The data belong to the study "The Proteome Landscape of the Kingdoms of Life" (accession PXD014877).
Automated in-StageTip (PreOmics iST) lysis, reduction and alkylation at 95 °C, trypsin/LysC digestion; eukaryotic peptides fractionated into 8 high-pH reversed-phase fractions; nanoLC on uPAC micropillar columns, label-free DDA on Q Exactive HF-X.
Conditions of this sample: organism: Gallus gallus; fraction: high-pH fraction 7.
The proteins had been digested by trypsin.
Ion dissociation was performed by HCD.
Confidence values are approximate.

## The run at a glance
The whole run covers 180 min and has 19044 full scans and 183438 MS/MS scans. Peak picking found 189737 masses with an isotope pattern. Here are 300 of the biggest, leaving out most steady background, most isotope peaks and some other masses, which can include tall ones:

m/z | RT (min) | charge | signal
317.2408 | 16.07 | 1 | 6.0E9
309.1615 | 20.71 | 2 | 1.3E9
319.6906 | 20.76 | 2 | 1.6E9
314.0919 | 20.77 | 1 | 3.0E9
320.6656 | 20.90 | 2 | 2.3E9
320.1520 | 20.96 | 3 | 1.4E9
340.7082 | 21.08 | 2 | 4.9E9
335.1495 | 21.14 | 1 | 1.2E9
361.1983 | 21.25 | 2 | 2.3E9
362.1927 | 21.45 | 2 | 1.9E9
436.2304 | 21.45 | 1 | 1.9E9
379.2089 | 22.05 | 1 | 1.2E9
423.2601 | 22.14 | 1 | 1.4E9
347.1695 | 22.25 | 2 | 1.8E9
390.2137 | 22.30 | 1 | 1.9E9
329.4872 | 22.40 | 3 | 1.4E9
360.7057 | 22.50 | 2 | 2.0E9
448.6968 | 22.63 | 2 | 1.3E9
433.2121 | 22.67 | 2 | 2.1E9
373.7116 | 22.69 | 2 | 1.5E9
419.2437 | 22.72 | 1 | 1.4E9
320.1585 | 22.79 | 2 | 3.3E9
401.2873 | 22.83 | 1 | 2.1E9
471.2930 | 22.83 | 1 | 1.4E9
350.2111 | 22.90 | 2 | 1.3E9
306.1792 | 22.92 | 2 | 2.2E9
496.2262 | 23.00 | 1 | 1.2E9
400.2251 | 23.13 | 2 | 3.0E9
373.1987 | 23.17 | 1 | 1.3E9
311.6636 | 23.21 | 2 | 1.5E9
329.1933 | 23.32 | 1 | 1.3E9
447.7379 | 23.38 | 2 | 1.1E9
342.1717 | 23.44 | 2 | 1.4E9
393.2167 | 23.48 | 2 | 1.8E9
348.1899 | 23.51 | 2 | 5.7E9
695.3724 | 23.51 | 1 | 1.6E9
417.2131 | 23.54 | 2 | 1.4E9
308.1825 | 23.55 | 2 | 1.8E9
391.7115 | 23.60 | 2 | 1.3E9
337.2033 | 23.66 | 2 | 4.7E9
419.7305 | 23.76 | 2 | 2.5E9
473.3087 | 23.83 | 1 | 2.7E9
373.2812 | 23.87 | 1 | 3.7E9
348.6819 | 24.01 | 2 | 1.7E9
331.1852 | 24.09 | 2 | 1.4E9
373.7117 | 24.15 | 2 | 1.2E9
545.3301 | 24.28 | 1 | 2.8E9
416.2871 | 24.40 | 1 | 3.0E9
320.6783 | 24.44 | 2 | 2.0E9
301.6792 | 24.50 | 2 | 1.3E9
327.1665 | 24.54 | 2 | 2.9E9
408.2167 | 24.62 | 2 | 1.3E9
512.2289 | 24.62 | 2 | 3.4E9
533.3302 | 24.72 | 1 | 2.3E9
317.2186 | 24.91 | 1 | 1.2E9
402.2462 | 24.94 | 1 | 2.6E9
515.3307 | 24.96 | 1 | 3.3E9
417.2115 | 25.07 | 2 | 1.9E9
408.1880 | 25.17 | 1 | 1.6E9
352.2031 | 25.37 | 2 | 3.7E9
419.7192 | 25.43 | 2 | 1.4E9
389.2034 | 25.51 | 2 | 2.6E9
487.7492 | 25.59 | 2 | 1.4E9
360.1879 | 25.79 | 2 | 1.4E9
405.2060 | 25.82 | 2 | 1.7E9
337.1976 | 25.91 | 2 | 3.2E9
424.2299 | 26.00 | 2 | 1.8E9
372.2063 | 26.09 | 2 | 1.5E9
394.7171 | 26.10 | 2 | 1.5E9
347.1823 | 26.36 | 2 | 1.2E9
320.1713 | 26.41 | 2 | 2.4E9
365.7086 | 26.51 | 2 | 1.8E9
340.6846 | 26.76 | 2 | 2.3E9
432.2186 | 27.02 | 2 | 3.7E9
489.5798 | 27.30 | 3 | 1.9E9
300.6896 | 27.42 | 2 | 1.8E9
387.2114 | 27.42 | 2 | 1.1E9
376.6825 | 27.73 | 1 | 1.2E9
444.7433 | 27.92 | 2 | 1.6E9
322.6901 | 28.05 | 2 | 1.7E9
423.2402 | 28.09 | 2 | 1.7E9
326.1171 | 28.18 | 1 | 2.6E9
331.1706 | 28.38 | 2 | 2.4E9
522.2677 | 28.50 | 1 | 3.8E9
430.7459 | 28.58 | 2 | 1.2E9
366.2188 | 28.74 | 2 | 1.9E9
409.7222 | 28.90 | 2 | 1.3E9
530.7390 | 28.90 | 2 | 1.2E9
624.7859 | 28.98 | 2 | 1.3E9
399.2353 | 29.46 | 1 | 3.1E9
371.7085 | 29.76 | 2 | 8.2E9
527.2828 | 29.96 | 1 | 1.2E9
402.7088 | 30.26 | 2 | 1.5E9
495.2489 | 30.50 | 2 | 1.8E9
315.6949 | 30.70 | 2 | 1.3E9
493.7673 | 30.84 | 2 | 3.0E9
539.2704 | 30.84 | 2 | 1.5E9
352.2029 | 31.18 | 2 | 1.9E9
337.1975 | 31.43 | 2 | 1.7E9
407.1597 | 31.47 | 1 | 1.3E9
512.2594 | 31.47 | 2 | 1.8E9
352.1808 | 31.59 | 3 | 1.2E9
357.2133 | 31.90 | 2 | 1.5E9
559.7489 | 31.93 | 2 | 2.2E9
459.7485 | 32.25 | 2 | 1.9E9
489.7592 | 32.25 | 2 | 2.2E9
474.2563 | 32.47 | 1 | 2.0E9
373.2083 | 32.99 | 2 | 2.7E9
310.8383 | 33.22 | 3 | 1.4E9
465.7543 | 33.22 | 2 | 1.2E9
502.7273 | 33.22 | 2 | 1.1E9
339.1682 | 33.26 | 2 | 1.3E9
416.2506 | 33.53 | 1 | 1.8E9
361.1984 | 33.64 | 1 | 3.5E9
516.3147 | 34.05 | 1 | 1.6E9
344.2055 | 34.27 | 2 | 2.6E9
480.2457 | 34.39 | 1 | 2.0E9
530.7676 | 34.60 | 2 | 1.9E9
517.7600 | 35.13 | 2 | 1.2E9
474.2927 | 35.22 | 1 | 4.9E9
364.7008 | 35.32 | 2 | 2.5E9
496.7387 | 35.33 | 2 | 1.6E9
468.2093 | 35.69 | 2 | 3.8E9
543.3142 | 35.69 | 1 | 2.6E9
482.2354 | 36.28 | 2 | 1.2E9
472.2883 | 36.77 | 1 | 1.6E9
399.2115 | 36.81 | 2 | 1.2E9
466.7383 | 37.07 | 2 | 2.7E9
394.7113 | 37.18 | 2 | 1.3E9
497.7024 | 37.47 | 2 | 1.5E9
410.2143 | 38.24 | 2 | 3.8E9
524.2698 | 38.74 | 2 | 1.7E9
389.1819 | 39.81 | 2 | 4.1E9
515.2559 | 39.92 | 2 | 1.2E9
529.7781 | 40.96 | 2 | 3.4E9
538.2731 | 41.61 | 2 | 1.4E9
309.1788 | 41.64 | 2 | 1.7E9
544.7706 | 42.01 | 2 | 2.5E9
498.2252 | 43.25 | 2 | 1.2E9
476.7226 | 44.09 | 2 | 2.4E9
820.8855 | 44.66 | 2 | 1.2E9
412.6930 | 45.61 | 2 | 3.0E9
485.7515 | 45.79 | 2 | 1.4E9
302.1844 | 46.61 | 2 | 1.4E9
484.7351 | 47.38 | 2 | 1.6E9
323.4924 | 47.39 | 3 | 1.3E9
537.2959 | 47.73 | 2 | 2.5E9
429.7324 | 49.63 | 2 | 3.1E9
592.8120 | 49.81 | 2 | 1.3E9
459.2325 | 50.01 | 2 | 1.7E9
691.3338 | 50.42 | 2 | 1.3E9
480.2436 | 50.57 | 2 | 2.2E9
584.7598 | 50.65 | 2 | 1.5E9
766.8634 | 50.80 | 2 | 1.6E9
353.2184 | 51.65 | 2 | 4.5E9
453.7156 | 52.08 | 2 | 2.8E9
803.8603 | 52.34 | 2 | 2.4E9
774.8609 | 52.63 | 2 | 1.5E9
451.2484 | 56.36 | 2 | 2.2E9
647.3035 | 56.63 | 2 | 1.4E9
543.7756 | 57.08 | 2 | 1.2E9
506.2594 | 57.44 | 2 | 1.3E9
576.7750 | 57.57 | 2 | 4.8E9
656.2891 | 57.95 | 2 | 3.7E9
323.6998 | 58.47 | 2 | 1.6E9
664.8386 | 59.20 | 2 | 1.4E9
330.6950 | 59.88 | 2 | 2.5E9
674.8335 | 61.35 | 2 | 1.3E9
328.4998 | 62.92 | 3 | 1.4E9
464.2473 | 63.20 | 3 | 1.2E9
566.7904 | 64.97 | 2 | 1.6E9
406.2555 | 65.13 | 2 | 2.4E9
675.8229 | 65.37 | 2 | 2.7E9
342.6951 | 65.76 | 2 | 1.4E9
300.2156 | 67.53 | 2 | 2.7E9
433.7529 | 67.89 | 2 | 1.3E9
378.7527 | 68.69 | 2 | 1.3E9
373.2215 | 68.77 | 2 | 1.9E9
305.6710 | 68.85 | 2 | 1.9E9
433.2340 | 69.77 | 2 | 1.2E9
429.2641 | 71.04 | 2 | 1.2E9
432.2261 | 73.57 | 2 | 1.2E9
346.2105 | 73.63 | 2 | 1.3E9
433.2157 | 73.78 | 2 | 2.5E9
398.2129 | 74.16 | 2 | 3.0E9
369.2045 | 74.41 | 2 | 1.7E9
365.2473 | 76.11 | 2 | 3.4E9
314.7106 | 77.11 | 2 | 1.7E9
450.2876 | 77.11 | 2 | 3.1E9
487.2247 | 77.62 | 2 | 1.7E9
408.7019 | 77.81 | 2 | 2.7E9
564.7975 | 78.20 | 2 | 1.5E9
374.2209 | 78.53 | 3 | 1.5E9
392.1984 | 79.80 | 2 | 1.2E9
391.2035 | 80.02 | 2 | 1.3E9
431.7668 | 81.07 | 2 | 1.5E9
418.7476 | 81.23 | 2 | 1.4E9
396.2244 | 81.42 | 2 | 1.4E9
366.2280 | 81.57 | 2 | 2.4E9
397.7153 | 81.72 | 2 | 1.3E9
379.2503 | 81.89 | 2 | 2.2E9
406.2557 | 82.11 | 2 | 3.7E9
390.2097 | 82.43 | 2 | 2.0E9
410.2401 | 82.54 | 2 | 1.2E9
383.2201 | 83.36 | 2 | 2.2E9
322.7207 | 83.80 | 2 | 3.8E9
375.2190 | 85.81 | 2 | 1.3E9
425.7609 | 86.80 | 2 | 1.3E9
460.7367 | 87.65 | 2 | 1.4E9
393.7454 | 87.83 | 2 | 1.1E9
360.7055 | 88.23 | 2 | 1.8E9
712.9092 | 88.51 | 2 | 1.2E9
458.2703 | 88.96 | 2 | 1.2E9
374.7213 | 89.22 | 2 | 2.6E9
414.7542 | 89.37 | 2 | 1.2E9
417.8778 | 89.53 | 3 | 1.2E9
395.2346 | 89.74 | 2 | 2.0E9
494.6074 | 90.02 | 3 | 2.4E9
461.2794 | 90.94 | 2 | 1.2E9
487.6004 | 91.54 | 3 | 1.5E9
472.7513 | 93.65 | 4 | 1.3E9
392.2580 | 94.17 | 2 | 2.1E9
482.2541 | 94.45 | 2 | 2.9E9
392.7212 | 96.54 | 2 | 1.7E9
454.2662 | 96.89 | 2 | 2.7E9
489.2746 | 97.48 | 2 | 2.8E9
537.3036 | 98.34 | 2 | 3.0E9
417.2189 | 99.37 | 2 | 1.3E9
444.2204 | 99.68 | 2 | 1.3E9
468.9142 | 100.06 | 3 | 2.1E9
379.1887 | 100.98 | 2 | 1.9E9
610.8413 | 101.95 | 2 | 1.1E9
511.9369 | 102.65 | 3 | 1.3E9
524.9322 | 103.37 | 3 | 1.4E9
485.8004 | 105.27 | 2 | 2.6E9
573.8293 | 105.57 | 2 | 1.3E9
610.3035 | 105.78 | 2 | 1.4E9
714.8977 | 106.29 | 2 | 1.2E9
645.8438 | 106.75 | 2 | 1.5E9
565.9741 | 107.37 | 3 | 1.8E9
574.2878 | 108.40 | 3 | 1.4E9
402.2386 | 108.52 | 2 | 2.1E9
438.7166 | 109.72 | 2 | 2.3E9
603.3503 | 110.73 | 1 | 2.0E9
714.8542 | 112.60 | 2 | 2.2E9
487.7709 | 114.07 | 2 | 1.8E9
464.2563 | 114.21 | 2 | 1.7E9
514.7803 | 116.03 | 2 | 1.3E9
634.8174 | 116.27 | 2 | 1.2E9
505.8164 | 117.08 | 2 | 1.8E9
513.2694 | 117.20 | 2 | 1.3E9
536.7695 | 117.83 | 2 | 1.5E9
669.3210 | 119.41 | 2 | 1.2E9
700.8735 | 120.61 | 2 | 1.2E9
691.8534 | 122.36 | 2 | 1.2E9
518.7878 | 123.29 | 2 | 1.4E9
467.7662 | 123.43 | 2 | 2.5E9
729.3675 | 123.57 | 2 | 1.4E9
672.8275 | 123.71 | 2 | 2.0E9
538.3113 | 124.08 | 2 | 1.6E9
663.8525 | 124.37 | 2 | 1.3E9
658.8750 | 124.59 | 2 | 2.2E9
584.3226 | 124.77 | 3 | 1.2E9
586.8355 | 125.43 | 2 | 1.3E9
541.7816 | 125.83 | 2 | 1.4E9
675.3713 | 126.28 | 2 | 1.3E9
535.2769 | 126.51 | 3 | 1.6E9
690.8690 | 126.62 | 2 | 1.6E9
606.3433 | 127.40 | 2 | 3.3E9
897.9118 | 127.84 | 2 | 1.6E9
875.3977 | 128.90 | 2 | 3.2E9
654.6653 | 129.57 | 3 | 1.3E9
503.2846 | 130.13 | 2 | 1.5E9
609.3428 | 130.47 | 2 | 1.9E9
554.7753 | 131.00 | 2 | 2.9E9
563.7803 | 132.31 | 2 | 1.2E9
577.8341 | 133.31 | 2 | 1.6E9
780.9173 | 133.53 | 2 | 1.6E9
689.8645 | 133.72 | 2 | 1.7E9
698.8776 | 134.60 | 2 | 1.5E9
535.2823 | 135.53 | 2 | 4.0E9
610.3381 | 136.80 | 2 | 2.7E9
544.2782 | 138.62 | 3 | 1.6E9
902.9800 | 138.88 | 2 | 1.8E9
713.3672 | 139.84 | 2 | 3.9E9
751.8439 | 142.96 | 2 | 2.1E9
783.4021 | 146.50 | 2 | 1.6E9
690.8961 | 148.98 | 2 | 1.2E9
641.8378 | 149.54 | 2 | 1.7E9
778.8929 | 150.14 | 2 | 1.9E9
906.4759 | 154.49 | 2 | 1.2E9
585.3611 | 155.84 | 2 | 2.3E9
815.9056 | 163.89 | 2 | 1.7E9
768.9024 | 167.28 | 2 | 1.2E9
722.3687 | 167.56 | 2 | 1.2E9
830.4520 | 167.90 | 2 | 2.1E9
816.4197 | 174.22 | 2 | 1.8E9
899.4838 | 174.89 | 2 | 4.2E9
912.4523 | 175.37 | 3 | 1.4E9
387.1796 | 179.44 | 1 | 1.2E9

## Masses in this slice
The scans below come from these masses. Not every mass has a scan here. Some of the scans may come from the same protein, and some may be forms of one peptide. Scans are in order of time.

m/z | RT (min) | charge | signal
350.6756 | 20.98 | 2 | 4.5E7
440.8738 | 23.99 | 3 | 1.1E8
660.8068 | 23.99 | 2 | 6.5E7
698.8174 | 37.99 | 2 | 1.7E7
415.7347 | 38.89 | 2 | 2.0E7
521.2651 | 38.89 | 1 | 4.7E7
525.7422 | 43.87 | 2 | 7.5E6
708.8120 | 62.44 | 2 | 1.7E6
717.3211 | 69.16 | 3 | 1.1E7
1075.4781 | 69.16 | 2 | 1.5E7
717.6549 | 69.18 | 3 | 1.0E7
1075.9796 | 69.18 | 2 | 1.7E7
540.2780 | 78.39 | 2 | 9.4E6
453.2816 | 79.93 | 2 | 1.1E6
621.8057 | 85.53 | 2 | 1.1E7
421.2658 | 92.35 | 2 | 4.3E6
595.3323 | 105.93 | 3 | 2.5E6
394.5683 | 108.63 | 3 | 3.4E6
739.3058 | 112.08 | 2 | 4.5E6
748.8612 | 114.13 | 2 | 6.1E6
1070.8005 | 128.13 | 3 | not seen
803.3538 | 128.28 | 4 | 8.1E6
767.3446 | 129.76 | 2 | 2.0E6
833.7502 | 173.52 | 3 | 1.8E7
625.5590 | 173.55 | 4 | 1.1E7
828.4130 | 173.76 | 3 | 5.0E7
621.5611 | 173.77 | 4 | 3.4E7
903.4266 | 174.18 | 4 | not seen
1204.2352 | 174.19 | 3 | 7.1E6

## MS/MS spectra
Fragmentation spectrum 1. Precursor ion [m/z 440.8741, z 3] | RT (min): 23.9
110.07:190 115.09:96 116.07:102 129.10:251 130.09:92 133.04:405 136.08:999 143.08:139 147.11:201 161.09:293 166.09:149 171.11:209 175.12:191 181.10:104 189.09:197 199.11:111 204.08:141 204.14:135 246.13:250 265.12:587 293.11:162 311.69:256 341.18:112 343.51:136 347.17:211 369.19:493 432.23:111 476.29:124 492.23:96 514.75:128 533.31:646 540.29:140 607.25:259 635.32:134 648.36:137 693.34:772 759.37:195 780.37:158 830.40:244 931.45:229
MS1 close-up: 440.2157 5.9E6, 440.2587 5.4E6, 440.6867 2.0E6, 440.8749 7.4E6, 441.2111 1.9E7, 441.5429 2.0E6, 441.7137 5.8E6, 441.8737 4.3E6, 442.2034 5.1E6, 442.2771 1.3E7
What it could be:
- YEPTATSEHGTK | high
Explained peaks: y1+ (147.11); y7+ (759.37); y8+ (830.40); y9+ (931.45); y10++ (514.75); y10+++ (343.51); b2+ (293.11); y1-H2O+ (129.10); y1-NH3+ (130.09); y2-NH3++ (116.07); a2+ (265.12); Imm-H (110.07); Imm-Y (136.08)

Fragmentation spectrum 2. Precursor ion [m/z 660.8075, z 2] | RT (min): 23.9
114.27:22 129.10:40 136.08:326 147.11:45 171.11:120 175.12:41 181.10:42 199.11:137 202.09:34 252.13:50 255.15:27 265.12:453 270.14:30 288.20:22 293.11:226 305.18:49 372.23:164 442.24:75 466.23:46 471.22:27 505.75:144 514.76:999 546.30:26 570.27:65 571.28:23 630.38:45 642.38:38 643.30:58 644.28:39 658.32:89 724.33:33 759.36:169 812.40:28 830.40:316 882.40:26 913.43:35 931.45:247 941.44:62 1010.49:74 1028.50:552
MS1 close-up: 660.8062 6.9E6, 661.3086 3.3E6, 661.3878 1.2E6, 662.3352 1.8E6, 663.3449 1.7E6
The same neutral mass as scan 1, at another charge and at about the same time. The peaks in common include that scan's b2+, y1+, y7+, y8+, y9+ and y10++.
What it could be:
- YEPTATSEHGTK | very high
Explained peaks: y1+ (147.11); y3+ (305.18); y4+ (442.24); y5+ (571.28); y6+ (658.32); y7+ (759.36); y8+ (830.40); y9+ (931.45); y9++ (466.23); y10+ (1028.50); y10++ (514.76); b2+ (293.11); y1-H2O+ (129.10); y8-H2O+ (812.40); y9-H2O+ (913.43); y10-H2O+ (1010.49); y10-H2O++ (505.75); y11-H2O++ (570.27); a2+ (265.12); int PT-CO (171.11); int PT-H2O (181.10); int PT (199.11); int PTA-H2O (252.13); int PTA (270.14); Imm-Y (136.08)

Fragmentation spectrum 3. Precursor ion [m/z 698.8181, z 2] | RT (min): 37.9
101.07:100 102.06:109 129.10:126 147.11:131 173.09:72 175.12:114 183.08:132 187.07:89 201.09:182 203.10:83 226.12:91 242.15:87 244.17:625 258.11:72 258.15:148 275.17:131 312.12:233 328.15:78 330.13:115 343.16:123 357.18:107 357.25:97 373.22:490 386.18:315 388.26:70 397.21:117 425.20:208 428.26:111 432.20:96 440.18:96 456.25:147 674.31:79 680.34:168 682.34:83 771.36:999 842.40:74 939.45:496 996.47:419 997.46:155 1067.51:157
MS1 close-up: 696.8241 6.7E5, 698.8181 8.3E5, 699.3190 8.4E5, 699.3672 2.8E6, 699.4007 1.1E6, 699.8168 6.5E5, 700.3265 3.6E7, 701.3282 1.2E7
What it could be:
- EAEAGPAPGGGAPC[Carbamidomethyl]R | very high
Explained peaks: y1+ (175.12); y3+ (432.20); y7+ (674.31); y8+ (771.36); y8++ (386.18); y9+ (842.40); y10+ (939.45); y11+ (996.47); y12+ (1067.51); b2+ (201.09); b3+ (330.13); b2-H2O+ (183.08); b3-H2O+ (312.12); b5-H2O+ (440.18); a1+ (102.06); a2+ (173.09); int AGP (226.12); int EAG (258.11)

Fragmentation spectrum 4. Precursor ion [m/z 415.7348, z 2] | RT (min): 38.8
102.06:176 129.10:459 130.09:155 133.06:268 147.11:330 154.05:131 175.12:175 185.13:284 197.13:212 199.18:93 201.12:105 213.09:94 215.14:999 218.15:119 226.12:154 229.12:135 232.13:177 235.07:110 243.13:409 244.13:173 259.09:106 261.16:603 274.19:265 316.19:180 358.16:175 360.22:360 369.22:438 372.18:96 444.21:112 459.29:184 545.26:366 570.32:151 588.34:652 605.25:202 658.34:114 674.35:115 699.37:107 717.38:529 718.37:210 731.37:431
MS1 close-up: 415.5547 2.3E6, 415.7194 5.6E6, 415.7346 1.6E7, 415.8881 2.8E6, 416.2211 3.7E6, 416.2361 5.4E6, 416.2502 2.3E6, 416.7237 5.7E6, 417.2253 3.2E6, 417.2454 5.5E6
What it could be:
- LEEVVNK | high
Explained peaks: y1+ (147.11); y2+ (261.16); y3+ (360.22); y4+ (459.29); y5+ (588.34); y6+ (717.38); b2+ (243.13); b3+ (372.18); y1-H2O+ (129.10); y1-NH3+ (130.09); y2-NH3+ (244.13); y6-H2O+ (699.37); a2+ (215.14); int EV-CO (201.12); int EV (229.12); int EE (259.09); int EEV (358.16); Imm-E (102.06)

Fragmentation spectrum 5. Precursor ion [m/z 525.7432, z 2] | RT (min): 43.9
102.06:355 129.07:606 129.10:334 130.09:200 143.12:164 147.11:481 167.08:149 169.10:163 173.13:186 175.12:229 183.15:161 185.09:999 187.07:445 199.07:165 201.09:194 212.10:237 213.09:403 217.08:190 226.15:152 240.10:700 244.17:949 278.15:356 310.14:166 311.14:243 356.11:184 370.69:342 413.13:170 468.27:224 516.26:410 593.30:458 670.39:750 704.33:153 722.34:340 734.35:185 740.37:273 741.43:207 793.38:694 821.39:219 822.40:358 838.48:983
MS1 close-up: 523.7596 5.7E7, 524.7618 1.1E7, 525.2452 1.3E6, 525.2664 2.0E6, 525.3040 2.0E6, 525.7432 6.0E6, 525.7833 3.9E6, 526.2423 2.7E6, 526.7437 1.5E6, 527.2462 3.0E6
What it could be:
- EQAESDIMK | high
Explained peaks: y1+ (147.11); y2+ (278.15); y5+ (593.30); y6+ (722.34); y7+ (793.38); y1-H2O+ (129.10); y1-NH3+ (130.09); y6-H2O+ (704.33); b2-H2O+ (240.10); b3-H2O+ (311.14); a1+ (102.06)

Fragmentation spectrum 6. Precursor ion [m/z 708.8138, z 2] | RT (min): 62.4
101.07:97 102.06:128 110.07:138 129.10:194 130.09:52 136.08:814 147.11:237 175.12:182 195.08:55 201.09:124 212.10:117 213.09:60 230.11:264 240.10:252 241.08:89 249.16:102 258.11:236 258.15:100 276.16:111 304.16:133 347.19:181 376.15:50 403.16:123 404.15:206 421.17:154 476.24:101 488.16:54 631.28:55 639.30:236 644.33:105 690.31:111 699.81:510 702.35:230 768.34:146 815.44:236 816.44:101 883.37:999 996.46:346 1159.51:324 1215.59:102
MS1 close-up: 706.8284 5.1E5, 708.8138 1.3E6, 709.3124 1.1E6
What it could be:
- QEYLN[Deamidated]EYEAEK | very high
Explained peaks: y1+ (147.11); y2+ (276.16); y3+ (347.19); y4+ (476.24); y5+ (639.30); y6+ (768.34); y7+ (883.37); y8+ (996.46); y9+ (1159.51); b2+ (258.11); b3+ (421.17); y1-H2O+ (129.10); y1-NH3+ (130.09); y2-H2O+ (258.15); b2-H2O+ (240.10); b2-NH3+ (241.08); b3-H2O+ (403.16); b3-NH3+ (404.15); b5-H2O+ (631.28); a1+ (101.07); a2+ (230.11); parent-H2O++ (699.81); int EA (201.09); Imm-E (102.06); Imm-Y (136.08)

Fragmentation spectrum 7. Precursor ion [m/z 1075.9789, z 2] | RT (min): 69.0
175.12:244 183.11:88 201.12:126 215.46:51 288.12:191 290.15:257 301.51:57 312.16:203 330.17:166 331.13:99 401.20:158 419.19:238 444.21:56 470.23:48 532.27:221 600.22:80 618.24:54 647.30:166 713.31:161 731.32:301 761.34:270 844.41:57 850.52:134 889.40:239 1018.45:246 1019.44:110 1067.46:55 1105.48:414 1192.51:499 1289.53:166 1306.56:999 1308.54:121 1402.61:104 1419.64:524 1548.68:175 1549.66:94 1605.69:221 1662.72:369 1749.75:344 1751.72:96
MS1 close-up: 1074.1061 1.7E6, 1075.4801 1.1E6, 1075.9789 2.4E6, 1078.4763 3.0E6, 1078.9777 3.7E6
What it could be:
- LSEASGGEINSSEQNDLEDR picked at isotope +1 | very high
Explained peaks: y1+ (175.12); y2+ (290.15); y3+ (419.19); y4+ (532.27); y5+ (647.30); y6+ (761.34); y7+ (889.40); y8+ (1018.45); y9+ (1105.48); y10+ (1192.51); y11+ (1306.56); y12+ (1419.64); y13+ (1548.68); y14+ (1605.69); y15+ (1662.72); y16+ (1749.75); b2+ (201.12); b3+ (330.17); b4+ (401.20); b8+ (731.32); b9+ (844.41); y11-NH3+ (1289.53); y12-NH3+ (1402.61); b2-H2O+ (183.11); b3-H2O+ (312.16); b5-H2O+ (470.23); b8-H2O+ (713.31); int SEA (288.12); int SGGE (331.13); int EINS (444.21)

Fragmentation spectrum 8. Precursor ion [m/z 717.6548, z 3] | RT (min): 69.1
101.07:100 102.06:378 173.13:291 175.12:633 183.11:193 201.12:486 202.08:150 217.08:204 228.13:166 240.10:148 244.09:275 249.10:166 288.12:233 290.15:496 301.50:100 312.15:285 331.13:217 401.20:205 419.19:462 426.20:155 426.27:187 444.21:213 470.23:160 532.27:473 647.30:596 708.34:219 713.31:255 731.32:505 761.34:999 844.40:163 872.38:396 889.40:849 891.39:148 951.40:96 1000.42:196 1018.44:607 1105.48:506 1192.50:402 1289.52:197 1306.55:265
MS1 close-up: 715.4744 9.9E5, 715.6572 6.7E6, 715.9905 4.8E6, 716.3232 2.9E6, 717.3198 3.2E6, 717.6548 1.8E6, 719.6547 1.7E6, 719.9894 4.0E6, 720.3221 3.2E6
What it could be:
- LSEASGGEINSSEQNDLEDR picked at isotope +1 | very high
Explained peaks: y1+ (175.12); y2+ (290.15); y3+ (419.19); y4+ (532.27); y5+ (647.30); y6+ (761.34); y7+ (889.40); y8+ (1018.44); y9+ (1105.48); y10+ (1192.50); y11+ (1306.55); b2+ (201.12); b4+ (401.20); b8+ (731.32); b9+ (844.40); y7-NH3+ (872.38); y11-NH3+ (1289.52); b2-H2O+ (183.11); b3-H2O+ (312.15); b8-H2O+ (713.31); a2+ (173.13); int NS (202.08); int SE (217.08); int IN (228.13); int GGE (244.09); int SEA (288.12); int SGGE (331.13); int EINS (444.21); Imm-Q (101.07); Imm-E (102.06)

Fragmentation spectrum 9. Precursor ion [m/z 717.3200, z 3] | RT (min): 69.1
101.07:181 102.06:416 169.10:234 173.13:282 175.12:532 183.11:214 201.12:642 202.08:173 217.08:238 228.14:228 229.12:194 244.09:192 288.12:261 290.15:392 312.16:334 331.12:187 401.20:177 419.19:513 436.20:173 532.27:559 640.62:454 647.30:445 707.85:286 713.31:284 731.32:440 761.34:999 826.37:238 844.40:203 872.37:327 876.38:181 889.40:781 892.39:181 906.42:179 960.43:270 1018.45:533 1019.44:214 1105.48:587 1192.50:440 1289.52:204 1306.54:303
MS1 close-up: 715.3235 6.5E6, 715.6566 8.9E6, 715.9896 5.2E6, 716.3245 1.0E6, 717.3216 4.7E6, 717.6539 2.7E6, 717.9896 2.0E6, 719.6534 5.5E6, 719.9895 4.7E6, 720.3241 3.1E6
What it could be:
- LSEASGGEINSSEQNDLEDR | very high
Explained peaks: y1+ (175.12); y2+ (290.15); y3+ (419.19); y4+ (532.27); y5+ (647.30); y6+ (761.34); y7+ (889.40); y8+ (1018.45); y9+ (1105.48); y10+ (1192.50); y11+ (1306.54); b2+ (201.12); b4+ (401.20); b8+ (731.32); b9+ (844.40); y7-NH3+ (872.37); y7-H2O++ (436.20); y11-NH3+ (1289.52); b2-H2O+ (183.11); b3-H2O+ (312.16); b8-H2O+ (713.31); a2+ (173.13); int NS (202.08); int SE (217.08); int IN (228.14); int DL (229.12); int GGE (244.09); int SEA (288.12); int SGGE (331.12); Imm-Q (101.07); Imm-E (102.06)

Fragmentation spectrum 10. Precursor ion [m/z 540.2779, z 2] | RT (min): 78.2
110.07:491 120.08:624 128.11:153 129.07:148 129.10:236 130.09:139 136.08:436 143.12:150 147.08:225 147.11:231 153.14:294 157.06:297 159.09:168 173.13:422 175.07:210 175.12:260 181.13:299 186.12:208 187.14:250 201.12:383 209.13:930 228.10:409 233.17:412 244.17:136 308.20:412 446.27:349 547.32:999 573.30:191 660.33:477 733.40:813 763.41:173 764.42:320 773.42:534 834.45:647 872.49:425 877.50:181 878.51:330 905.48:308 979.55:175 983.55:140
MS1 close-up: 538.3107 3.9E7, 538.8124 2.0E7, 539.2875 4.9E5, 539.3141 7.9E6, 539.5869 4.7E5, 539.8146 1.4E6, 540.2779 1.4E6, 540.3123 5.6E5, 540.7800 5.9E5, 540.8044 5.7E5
What it could be:
- SSATWTALSR | very high
Explained peaks: y1+ (175.12); y4+ (446.27); y5+ (547.32); y6+ (733.40); y7+ (834.45); y8+ (905.48); b2+ (175.07); b2-H2O+ (157.06); b3-H2O+ (228.10); a2+ (147.08); Imm-W (159.09)

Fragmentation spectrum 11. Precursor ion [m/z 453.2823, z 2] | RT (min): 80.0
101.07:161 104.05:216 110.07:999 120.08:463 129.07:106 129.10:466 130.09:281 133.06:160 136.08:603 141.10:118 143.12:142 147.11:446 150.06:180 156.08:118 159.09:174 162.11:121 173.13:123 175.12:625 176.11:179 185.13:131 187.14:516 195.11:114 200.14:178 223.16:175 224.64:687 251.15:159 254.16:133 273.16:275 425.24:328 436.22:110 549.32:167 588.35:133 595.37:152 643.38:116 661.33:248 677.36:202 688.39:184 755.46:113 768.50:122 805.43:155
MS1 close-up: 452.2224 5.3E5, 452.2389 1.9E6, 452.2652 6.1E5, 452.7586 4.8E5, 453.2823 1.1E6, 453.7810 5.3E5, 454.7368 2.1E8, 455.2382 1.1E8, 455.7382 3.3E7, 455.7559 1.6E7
What it could be:
- HLQIGPLK | moderate
Explained peaks: y1+ (147.11); y7+ (768.50); b2+ (251.15); b5+ (549.32); y1-H2O+ (129.10); y1-NH3+ (130.09); a2+ (223.16); Imm-Q (101.07); Imm-H (110.07)

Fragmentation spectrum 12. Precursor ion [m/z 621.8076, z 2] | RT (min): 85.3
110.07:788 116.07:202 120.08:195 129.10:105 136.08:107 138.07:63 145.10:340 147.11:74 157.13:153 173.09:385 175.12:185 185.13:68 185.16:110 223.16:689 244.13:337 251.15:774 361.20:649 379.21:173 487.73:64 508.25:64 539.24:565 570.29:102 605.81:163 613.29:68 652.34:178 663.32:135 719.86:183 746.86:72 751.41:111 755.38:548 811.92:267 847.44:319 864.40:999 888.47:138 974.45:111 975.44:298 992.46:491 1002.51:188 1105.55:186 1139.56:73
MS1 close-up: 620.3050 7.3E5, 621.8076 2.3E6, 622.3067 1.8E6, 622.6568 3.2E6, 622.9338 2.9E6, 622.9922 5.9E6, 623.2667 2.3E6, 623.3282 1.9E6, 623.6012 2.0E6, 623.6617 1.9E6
What it could be:
- HLQPLDGFC[Carbamidomethyl]R | high
Explained peaks: y1+ (175.12); y4+ (539.24); y7+ (864.40); y8+ (992.46); y9+ (1105.55); b2+ (251.15); b3+ (379.21); y8-H2O+ (974.45); y8-NH3+ (975.44); y8-H2O++ (487.73); b3-H2O+ (361.20); a2+ (223.16); parent-NH3++ (613.29); Imm-H (110.07); Imm-F (120.08)

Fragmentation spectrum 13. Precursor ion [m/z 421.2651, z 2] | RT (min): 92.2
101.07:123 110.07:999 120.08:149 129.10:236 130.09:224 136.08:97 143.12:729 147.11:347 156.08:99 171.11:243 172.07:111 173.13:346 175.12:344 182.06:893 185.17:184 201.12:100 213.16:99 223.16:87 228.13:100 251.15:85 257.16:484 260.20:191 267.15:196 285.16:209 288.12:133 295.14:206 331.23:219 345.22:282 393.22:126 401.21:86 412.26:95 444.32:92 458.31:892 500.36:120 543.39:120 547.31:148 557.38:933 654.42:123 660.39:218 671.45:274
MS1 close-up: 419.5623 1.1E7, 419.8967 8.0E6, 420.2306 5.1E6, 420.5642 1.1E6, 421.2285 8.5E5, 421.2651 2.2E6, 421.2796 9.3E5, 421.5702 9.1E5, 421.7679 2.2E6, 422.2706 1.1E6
What it could be:
- GGGLVLAVR | very high
Explained peaks: y1+ (175.12); y3+ (345.22); y4+ (458.31); y5+ (557.38); b3+ (172.07); b4+ (285.16); y2-NH3+ (257.16); parent-H2O++ (412.26); int GGL (228.13)

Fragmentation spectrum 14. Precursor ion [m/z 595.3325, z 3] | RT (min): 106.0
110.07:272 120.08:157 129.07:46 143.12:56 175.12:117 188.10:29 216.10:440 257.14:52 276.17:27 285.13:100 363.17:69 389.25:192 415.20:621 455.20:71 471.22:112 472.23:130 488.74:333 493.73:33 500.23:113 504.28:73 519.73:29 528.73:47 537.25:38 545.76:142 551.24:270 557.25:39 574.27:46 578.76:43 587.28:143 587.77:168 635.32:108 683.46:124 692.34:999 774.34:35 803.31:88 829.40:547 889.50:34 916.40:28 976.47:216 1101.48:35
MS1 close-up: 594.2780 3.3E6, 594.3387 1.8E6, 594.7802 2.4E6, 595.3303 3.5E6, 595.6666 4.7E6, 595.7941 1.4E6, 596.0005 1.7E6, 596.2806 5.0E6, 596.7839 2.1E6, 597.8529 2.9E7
What it could be:
- AVFQANQENVPILK[Carbamidomethyl]R | very low
Explained peaks: y1+ (175.12); y5+ (683.46); a2+ (143.12); Imm-F (120.08)

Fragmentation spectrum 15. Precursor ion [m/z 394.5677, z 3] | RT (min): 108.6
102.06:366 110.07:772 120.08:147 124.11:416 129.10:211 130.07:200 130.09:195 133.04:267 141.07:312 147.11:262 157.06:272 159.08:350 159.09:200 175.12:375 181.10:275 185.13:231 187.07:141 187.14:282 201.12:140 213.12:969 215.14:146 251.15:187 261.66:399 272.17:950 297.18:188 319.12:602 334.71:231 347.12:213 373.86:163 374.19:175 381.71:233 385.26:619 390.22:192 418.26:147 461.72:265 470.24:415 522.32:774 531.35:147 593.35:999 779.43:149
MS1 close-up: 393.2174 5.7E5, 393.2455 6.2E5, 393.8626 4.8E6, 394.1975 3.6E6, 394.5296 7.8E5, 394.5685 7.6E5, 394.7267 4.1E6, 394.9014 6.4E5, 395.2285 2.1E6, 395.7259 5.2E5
What it could be:
- GETLLHIASIK | very high
Explained peaks: y1+ (147.11); y4+ (418.26); y5+ (531.35); y6++ (334.71); b2+ (187.07); y1-H2O+ (129.10); y1-NH3+ (130.09); y4-NH3++ (201.12); a2+ (159.08); Imm-E (102.06); Imm-H (110.07)

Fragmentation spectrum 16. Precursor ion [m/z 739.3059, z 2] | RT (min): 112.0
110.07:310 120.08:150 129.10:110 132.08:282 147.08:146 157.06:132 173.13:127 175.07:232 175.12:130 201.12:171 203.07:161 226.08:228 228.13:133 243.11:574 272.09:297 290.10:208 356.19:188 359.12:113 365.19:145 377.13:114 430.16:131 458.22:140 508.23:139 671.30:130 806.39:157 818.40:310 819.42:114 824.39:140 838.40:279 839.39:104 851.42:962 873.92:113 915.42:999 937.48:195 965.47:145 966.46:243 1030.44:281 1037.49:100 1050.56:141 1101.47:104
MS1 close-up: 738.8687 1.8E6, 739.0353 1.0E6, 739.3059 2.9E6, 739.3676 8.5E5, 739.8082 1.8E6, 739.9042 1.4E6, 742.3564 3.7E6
What it could be:
- SSDSADPFYWM[Oxidation]R | very high
Explained peaks: y1+ (175.12); y3+ (508.23); y4+ (671.30); y6+ (915.42); y6++ (458.22); y7+ (1030.44); y8+ (1101.47); b2+ (175.07); b3+ (290.10); b4+ (377.13); y6-CH4SO+ (851.42); y8-CH4SO+ (1037.49); b2-H2O+ (157.06); b3-H2O+ (272.09); b4-H2O+ (359.12); b5-H2O+ (430.16); a2+ (147.08); Imm-F (120.08)

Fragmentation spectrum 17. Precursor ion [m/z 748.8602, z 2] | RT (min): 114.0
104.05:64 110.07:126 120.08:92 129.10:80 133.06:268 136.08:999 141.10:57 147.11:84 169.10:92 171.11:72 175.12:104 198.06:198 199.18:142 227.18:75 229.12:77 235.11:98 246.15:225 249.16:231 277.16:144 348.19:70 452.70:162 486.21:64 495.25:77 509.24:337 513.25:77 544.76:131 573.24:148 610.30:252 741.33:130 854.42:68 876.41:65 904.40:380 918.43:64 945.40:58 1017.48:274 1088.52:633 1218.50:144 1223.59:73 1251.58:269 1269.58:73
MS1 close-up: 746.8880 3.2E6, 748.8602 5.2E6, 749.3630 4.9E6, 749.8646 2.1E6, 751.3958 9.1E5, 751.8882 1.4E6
What it could be:
- AYHNSPAYLAYIN | very high
Explained peaks: y1+ (133.06); y2+ (246.15); b2+ (235.11); b4+ (486.21); b5+ (573.24); b7+ (741.33); b8+ (904.40); b8++ (452.70); b9+ (1017.48); b9++ (509.24); b10+ (1088.52); b10++ (544.76); b11+ (1251.58); y2-NH3+ (229.12); a11+ (1223.59); int PA-CO (141.10); int PA (169.10); int YL-CO (249.16); int YL (277.16); int AYL (348.19); Imm-H (110.07); Imm-Y (136.08)

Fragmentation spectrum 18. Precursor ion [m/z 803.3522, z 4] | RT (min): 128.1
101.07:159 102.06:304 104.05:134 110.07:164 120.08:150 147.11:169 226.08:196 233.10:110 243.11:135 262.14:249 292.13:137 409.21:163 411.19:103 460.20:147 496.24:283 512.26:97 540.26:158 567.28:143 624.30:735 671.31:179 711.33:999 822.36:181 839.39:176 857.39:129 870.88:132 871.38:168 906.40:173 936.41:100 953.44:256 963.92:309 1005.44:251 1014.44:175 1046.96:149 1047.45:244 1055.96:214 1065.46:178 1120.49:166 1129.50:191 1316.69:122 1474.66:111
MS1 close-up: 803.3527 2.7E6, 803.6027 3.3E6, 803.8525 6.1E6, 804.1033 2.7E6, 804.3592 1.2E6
What it could be:
- MTVAHMWFDNQIHEADTTENQSGASFDK | very high
Explained peaks: y1+ (147.11); y2+ (262.14); y3+ (409.21); y4+ (496.24); y5+ (567.28); y6+ (624.30); y7+ (711.33); y8+ (839.39); y9+ (953.44); b2+ (233.10); b5+ (540.26); b6+ (671.31); b7+ (857.39); b12+ (1474.66); b14++ (870.88); b15++ (906.40); b16++ (963.92); b17++ (1014.44); b19++ (1129.50); y8-NH3+ (822.36); y8-H2O++ (411.19); y9-NH3+ (936.41); y10-NH3+ (1065.46); b17-H2O++ (1005.44); b18-H2O++ (1055.96); b19-H2O++ (1120.49); int NQ (243.11); Imm-Q (101.07); Imm-E (102.06); Imm-M (104.05); Imm-H (110.07); Imm-F (120.08); b14++ 13C (871.38)

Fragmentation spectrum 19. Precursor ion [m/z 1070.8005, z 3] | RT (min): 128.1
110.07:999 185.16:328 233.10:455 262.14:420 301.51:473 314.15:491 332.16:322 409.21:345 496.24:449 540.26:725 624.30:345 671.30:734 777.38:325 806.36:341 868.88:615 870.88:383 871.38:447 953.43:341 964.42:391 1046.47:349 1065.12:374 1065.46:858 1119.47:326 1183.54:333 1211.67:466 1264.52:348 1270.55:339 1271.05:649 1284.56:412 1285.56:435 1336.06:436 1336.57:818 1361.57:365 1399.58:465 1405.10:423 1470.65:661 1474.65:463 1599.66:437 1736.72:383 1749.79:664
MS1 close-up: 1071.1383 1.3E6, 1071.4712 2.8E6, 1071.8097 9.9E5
The same neutral mass as scan 18, at another charge and at about the same time. Shared peaks include scan 18's b6+, b12+, b14++, y2+, y3+, y4+, y6+ and y9+.
What it could be:
- MTVAHMWFDNQIHEADTTENQSGASFDK | very high
Explained peaks: y2+ (262.14); y3+ (409.21); y4+ (496.24); y6+ (624.30); y9+ (953.43); y11+ (1183.54); y12+ (1284.56); y13+ (1399.58); y14+ (1470.65); y15+ (1599.66); y16+ (1736.72); y16++ (868.88); y19++ (1046.47); y22++ (1270.55); y23++ (1336.06); b2+ (233.10); b3+ (332.16); b5+ (540.26); b6+ (671.30); b9+ (1119.47); b11+ (1361.57); b12+ (1474.65); b13++ (806.36); b14++ (870.88); y10-NH3+ (1065.46); b3-H2O+ (314.15); parent-NH3+++ (1065.12); Imm-H (110.07); b14++ 13C (871.38); y22++ 13C (1271.05); y12+ 13C (1285.56); y23++ 13C (1336.57)

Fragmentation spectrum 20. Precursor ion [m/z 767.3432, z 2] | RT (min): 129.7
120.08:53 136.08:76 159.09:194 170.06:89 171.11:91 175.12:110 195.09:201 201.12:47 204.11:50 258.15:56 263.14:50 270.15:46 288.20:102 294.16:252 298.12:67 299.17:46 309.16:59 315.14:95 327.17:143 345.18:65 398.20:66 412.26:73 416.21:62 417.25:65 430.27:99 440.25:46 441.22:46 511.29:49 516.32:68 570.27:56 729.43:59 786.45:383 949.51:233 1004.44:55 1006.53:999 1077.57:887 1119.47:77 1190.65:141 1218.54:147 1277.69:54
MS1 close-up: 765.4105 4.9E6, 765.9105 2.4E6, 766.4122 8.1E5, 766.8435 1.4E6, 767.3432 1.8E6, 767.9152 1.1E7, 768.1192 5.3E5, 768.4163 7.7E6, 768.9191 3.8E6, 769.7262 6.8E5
What it could be: not identified
Some peaks fit a peptide that may have been co-isolated: LGSSLAGYGNVVELR (2+), giving b2+ (171.11); y1+ (175.12); b3+ (258.15); y2+ (288.20); b4+ (345.18); y3+ (417.25); y4+ (516.32); y6+ (729.43); y7+ (786.45); y8+ (949.51); y9+ (1006.53); y10+ (1077.57); y11+ (1190.65); y12+ (1277.69)

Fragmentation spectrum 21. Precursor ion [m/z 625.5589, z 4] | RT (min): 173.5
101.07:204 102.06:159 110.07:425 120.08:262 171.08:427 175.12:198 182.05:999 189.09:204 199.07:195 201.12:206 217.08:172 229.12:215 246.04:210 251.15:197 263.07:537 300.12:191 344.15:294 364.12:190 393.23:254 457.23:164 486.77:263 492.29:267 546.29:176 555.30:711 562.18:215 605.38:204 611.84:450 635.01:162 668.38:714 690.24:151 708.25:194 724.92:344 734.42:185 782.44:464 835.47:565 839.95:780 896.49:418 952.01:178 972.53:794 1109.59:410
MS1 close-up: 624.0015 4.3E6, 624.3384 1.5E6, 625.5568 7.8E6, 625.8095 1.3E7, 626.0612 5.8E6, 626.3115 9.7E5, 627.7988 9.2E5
What it could be:
- DM[Oxidation]TSEQLDDILLHHTEIVFAR | very high
Explained peaks: y1+ (175.12); y3+ (393.23); y4+ (492.29); y5+ (605.38); y6+ (734.42); y7+ (835.47); y8+ (972.53); y8++ (486.77); y9+ (1109.59); y9++ (555.30); y10++ (611.84); y11++ (668.38); y12++ (724.92); y13++ (782.44); y14++ (839.95); y15++ (896.49); b2+ (263.07); b3+ (364.12); b6+ (708.25); y9-H2O++ (546.29); y16-NH3++ (952.01); b2-CH4SO+ (199.07); b3-CH4SO+ (300.12); b5-H2O+ (562.18); b6-H2O+ (690.24); int TS-H2O (171.08); int TS (189.09); int LD-CO (201.12); int SE (217.08); int LD (229.12); int LH (251.15); int LDD (344.15); int LDDI (457.23); Imm-Q (101.07); Imm-E (102.06); Imm-H (110.07); Imm-F (120.08)

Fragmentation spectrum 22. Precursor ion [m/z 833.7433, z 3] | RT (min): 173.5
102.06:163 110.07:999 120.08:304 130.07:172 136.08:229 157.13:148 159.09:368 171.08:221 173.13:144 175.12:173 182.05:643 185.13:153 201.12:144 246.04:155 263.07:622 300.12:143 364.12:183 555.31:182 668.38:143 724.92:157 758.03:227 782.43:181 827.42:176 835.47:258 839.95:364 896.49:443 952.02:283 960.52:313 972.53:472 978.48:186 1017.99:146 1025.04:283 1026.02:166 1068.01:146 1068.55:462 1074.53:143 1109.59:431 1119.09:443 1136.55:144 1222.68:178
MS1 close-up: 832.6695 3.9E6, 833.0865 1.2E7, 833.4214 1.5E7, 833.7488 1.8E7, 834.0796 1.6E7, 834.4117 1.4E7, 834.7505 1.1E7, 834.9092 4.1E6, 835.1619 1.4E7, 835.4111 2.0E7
The same neutral mass as scan 21, at another charge and at about the same time. The peaks in common include that scan's y7+, y8+, y9+, y11++, y12++, y13++, y14++ and y15++.
What it could be:
- DM[Oxidation]TSEQLDDILLHHTEIVFAR | very high
Explained peaks: y1+ (175.12); y7+ (835.47); y8+ (972.53); y9+ (1109.59); y10+ (1222.68); y11++ (668.38); y12++ (724.92); y13++ (782.43); y14++ (839.95); y15++ (896.49); y16++ (960.52); y17++ (1025.04); y19++ (1119.09); b2+ (263.07); b3+ (364.12); y16-NH3++ (952.02); b3-CH4SO+ (300.12); Imm-E (102.06); Imm-H (110.07); Imm-F (120.08)

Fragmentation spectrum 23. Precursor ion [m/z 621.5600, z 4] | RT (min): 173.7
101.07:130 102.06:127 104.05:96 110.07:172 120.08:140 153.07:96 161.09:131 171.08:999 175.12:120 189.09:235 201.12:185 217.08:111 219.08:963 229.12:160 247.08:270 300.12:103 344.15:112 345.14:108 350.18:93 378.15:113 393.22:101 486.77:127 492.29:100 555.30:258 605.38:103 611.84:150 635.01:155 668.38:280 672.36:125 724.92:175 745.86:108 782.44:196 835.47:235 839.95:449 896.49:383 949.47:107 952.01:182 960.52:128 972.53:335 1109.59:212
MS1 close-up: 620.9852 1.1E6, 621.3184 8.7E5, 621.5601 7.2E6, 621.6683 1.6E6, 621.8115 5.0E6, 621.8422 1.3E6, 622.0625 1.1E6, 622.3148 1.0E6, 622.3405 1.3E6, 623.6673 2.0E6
Against scan 21, the neutral mass is about 16.00 Da lighter. The peaks in common include that scan's y9+, y9++, y10++, y11++, y12++, y13++, y14++ and y15++. Shifted by that mass: that scan's b2+ to 247.08.
What it could be:
- DMTSEQLDDILLHHTEIVFAR | very high
Explained peaks: y1+ (175.12); y3+ (393.22); y4+ (492.29); y5+ (605.38); y7+ (835.47); y8+ (972.53); y8++ (486.77); y9+ (1109.59); y9++ (555.30); y10++ (611.84); y11++ (668.38); y12++ (724.92); y13++ (782.44); y14++ (839.95); y15++ (896.49); y16++ (960.52); b2+ (247.08); y16-NH3++ (952.01); a2+ (219.08); int TS-CO (161.09); int TS-H2O (171.08); int TS (189.09); int LD-CO (201.12); int SE (217.08); int LD (229.12); int LDD (344.15); int SEQ (345.14); Imm-Q (101.07); Imm-E (102.06); Imm-M (104.05); Imm-H (110.07); Imm-F (120.08)

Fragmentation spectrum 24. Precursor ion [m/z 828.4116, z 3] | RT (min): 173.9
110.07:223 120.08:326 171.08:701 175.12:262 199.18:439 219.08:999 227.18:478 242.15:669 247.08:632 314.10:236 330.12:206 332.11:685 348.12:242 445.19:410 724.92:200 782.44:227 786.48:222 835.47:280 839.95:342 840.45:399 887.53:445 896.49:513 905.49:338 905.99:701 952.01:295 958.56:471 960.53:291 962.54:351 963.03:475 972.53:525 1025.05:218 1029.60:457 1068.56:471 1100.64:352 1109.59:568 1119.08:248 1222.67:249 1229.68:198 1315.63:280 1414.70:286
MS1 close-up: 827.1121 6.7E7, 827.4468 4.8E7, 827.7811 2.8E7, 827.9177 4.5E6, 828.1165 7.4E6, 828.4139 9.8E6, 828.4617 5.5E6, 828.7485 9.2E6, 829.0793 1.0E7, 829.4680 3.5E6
Same neutral mass as scan 23, in a different charge state and at about the same time. The peaks in common include that scan's y7+, y8+, y9+, y12++, y13++, y14++, y15++ and y16++.
What it could be:
- DMTSEQLDDILLHHTEIVFAR | very high
Explained peaks: y1+ (175.12); y7+ (835.47); y8+ (972.53); y9+ (1109.59); y10+ (1222.67); y12++ (724.92); y13++ (782.44); y14++ (839.95); y15++ (896.49); y16++ (960.53); y17++ (1025.05); y18++ (1068.56); y19++ (1119.08); b2+ (247.08); b3+ (348.12); y16-NH3++ (952.01); a2+ (219.08); int QL (242.15); Imm-H (110.07); Imm-F (120.08); y14++ 13C (840.45)
Another precursor seems to contribute: LLAEEAAATAAAIEALK (2+), giving b2+ (227.18); y10+ (958.56); y11+ (1029.60); y12+ (1100.64); y13+ (1229.68)

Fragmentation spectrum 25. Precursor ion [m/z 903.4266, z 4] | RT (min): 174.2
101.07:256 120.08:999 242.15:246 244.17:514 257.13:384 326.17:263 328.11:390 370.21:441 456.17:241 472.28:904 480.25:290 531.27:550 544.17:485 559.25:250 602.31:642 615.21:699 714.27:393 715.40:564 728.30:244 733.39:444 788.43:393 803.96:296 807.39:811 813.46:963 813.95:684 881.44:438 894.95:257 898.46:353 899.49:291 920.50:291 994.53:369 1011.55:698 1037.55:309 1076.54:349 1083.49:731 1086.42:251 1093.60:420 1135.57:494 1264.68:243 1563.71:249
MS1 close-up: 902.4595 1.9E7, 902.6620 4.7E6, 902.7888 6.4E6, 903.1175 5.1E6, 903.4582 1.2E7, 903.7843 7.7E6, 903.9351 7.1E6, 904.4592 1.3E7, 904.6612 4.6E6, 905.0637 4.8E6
What it could be:
- VLGFC[Carbamidomethyl]HLALPDDQFPEGFQFDTDEVNFPVEK | low
Explained peaks: y4+ (472.28); y6+ (733.39); b8+ (898.46); b9+ (1011.55); b14++ (807.39); int LPD (326.17); int PDD (328.11); int PDDQ (456.17); int PEGFQ (559.25); Imm-Q (101.07); Imm-F (120.08)

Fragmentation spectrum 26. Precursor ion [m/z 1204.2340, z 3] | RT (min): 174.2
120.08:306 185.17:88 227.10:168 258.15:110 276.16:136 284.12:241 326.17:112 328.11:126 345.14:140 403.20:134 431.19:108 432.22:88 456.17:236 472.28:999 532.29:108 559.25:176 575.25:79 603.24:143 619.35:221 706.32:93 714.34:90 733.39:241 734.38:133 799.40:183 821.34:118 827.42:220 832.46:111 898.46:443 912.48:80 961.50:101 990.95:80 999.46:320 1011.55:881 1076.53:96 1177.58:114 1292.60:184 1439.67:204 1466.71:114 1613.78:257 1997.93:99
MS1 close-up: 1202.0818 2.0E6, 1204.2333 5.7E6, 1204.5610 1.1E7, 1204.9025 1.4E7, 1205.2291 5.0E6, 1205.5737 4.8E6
What it could be:
- VLGFC[Carbamidomethyl]HLALPDDQFPEGFQFDTDEVNFPVEK | very high
Explained peaks: y4+ (472.28); y5+ (619.35); y6+ (733.39); y7+ (832.46); y8+ (961.50); y9+ (1076.53); y10+ (1177.58); y11+ (1292.60); y12+ (1439.67); y17+ (1997.93); y17++ (999.46); b6+ (714.34); b7+ (827.42); b8+ (898.46); b9+ (1011.55); b13+ (1466.71); b14+ (1613.78); y2-H2O+ (258.15); y17-NH3++ (990.95); a2+ (185.17); int PE (227.10); int PEG (284.12); int LPD (326.17); int PDD (328.11); int FPEG (431.19); int PDDQ (456.17); int PEGFQ (559.25); int PDDQF (603.24); Imm-F (120.08)

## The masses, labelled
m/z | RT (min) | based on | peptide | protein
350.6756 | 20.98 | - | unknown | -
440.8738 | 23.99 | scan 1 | YEPTATSEHGTK | ATP1A1
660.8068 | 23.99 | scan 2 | YEPTATSEHGTK | ATP1A1
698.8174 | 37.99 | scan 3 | EAEAGPAPGGGAPC[Carbamidomethyl]R | PEX6
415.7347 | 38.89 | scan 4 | LEEVVNK | ZC3H15 (or a close relative)
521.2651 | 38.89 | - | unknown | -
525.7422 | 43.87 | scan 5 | EQAESDIMK | ATP1A1 (or a close relative)
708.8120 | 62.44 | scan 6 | QEYLN[Deamidated]EYEAEK | SMARCE1
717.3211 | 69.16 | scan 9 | LSEASGGEINSSEQNDLEDR | ZC3H15
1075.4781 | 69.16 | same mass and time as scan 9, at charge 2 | LSEASGGEINSSEQNDLEDR | ZC3H15
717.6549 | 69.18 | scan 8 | LSEASGGEINSSEQNDLEDR picked at isotope +1 | ZC3H15
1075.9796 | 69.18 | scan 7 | LSEASGGEINSSEQNDLEDR picked at isotope +1 | ZC3H15
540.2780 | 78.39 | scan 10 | SSATWTALSR | a variant or close relative of ATP1A1
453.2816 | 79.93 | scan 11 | HLQIGPLK (uncertain) | TRIM47, if the peptide is right
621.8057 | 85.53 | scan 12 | HLQPLDGFC[Carbamidomethyl]R | TRIM47
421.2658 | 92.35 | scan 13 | GGGLVLAVR | PEX6
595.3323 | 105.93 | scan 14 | AVFQANQENVPILK[Carbamidomethyl]R (only a guess) | ATP1A1, if the peptide is right
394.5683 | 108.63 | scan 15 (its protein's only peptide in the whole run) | GETLLHIASIK | BARD1 (rests on one peptide)
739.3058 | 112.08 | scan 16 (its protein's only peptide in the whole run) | SSDSADPFYWM[Oxidation]R | sec61al2 (or a close relative) (rests on one peptide)
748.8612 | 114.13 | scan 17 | AYHNSPAYLAYIN | SMARCE1
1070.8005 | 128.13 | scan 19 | MTVAHMWFDNQIHEADTTENQSGASFDK | ATP1A1
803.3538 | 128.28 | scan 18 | MTVAHMWFDNQIHEADTTENQSGASFDK | ATP1A1
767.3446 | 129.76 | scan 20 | unknown | -
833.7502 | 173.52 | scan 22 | DM[Oxidation]TSEQLDDILLHHTEIVFAR | ATP1A1
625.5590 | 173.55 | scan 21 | DM[Oxidation]TSEQLDDILLHHTEIVFAR | ATP1A1
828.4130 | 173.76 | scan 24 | DMTSEQLDDILLHHTEIVFAR | ATP1A1
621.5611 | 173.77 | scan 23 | DMTSEQLDDILLHHTEIVFAR | ATP1A1
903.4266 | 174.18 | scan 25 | VLGFC[Carbamidomethyl]HLALPDDQFPEGFQFDTDEVNFPVEK (uncertain) | ATP1A1, if the peptide is right
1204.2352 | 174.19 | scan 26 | VLGFC[Carbamidomethyl]HLALPDDQFPEGFQFDTDEVNFPVEK | ATP1A1

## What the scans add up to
- Scans 1, 2, 5, 10, 18, 19, 21, 22, 23, 24 and 26: 6 peptides of Sodium/potassium-transporting ATPase subunit alpha-1 (ATP1A1, P09572) or of its close relatives. Scans 14 and 25 may belong here too.
- Scans 3 and 13: 2 peptides of Peroxisomal biogenesis factor 6 (PEX6, A0A8V0Z948). These scans cover residues 37-45 and 168-182 of its 395 residues.
- Scans 4, 7, 8 and 9: 2 peptides of Zinc finger CCCH domain-containing protein 15 (ZC3H15, Q5H7N8). These scans cover residues 159-165 and 370-389 of its 429 residues. 1 of the peptides could also come from a close relative.
- Scans 6 and 17: 2 peptides of SWI/SNF-related matrix-associated actin-dependent regulator of chromatin subfamily E member 1 (SMARCE1, Q969G3, Homo sapiens). These scans cover residues 113-123 and 132-144 of its 411 residues.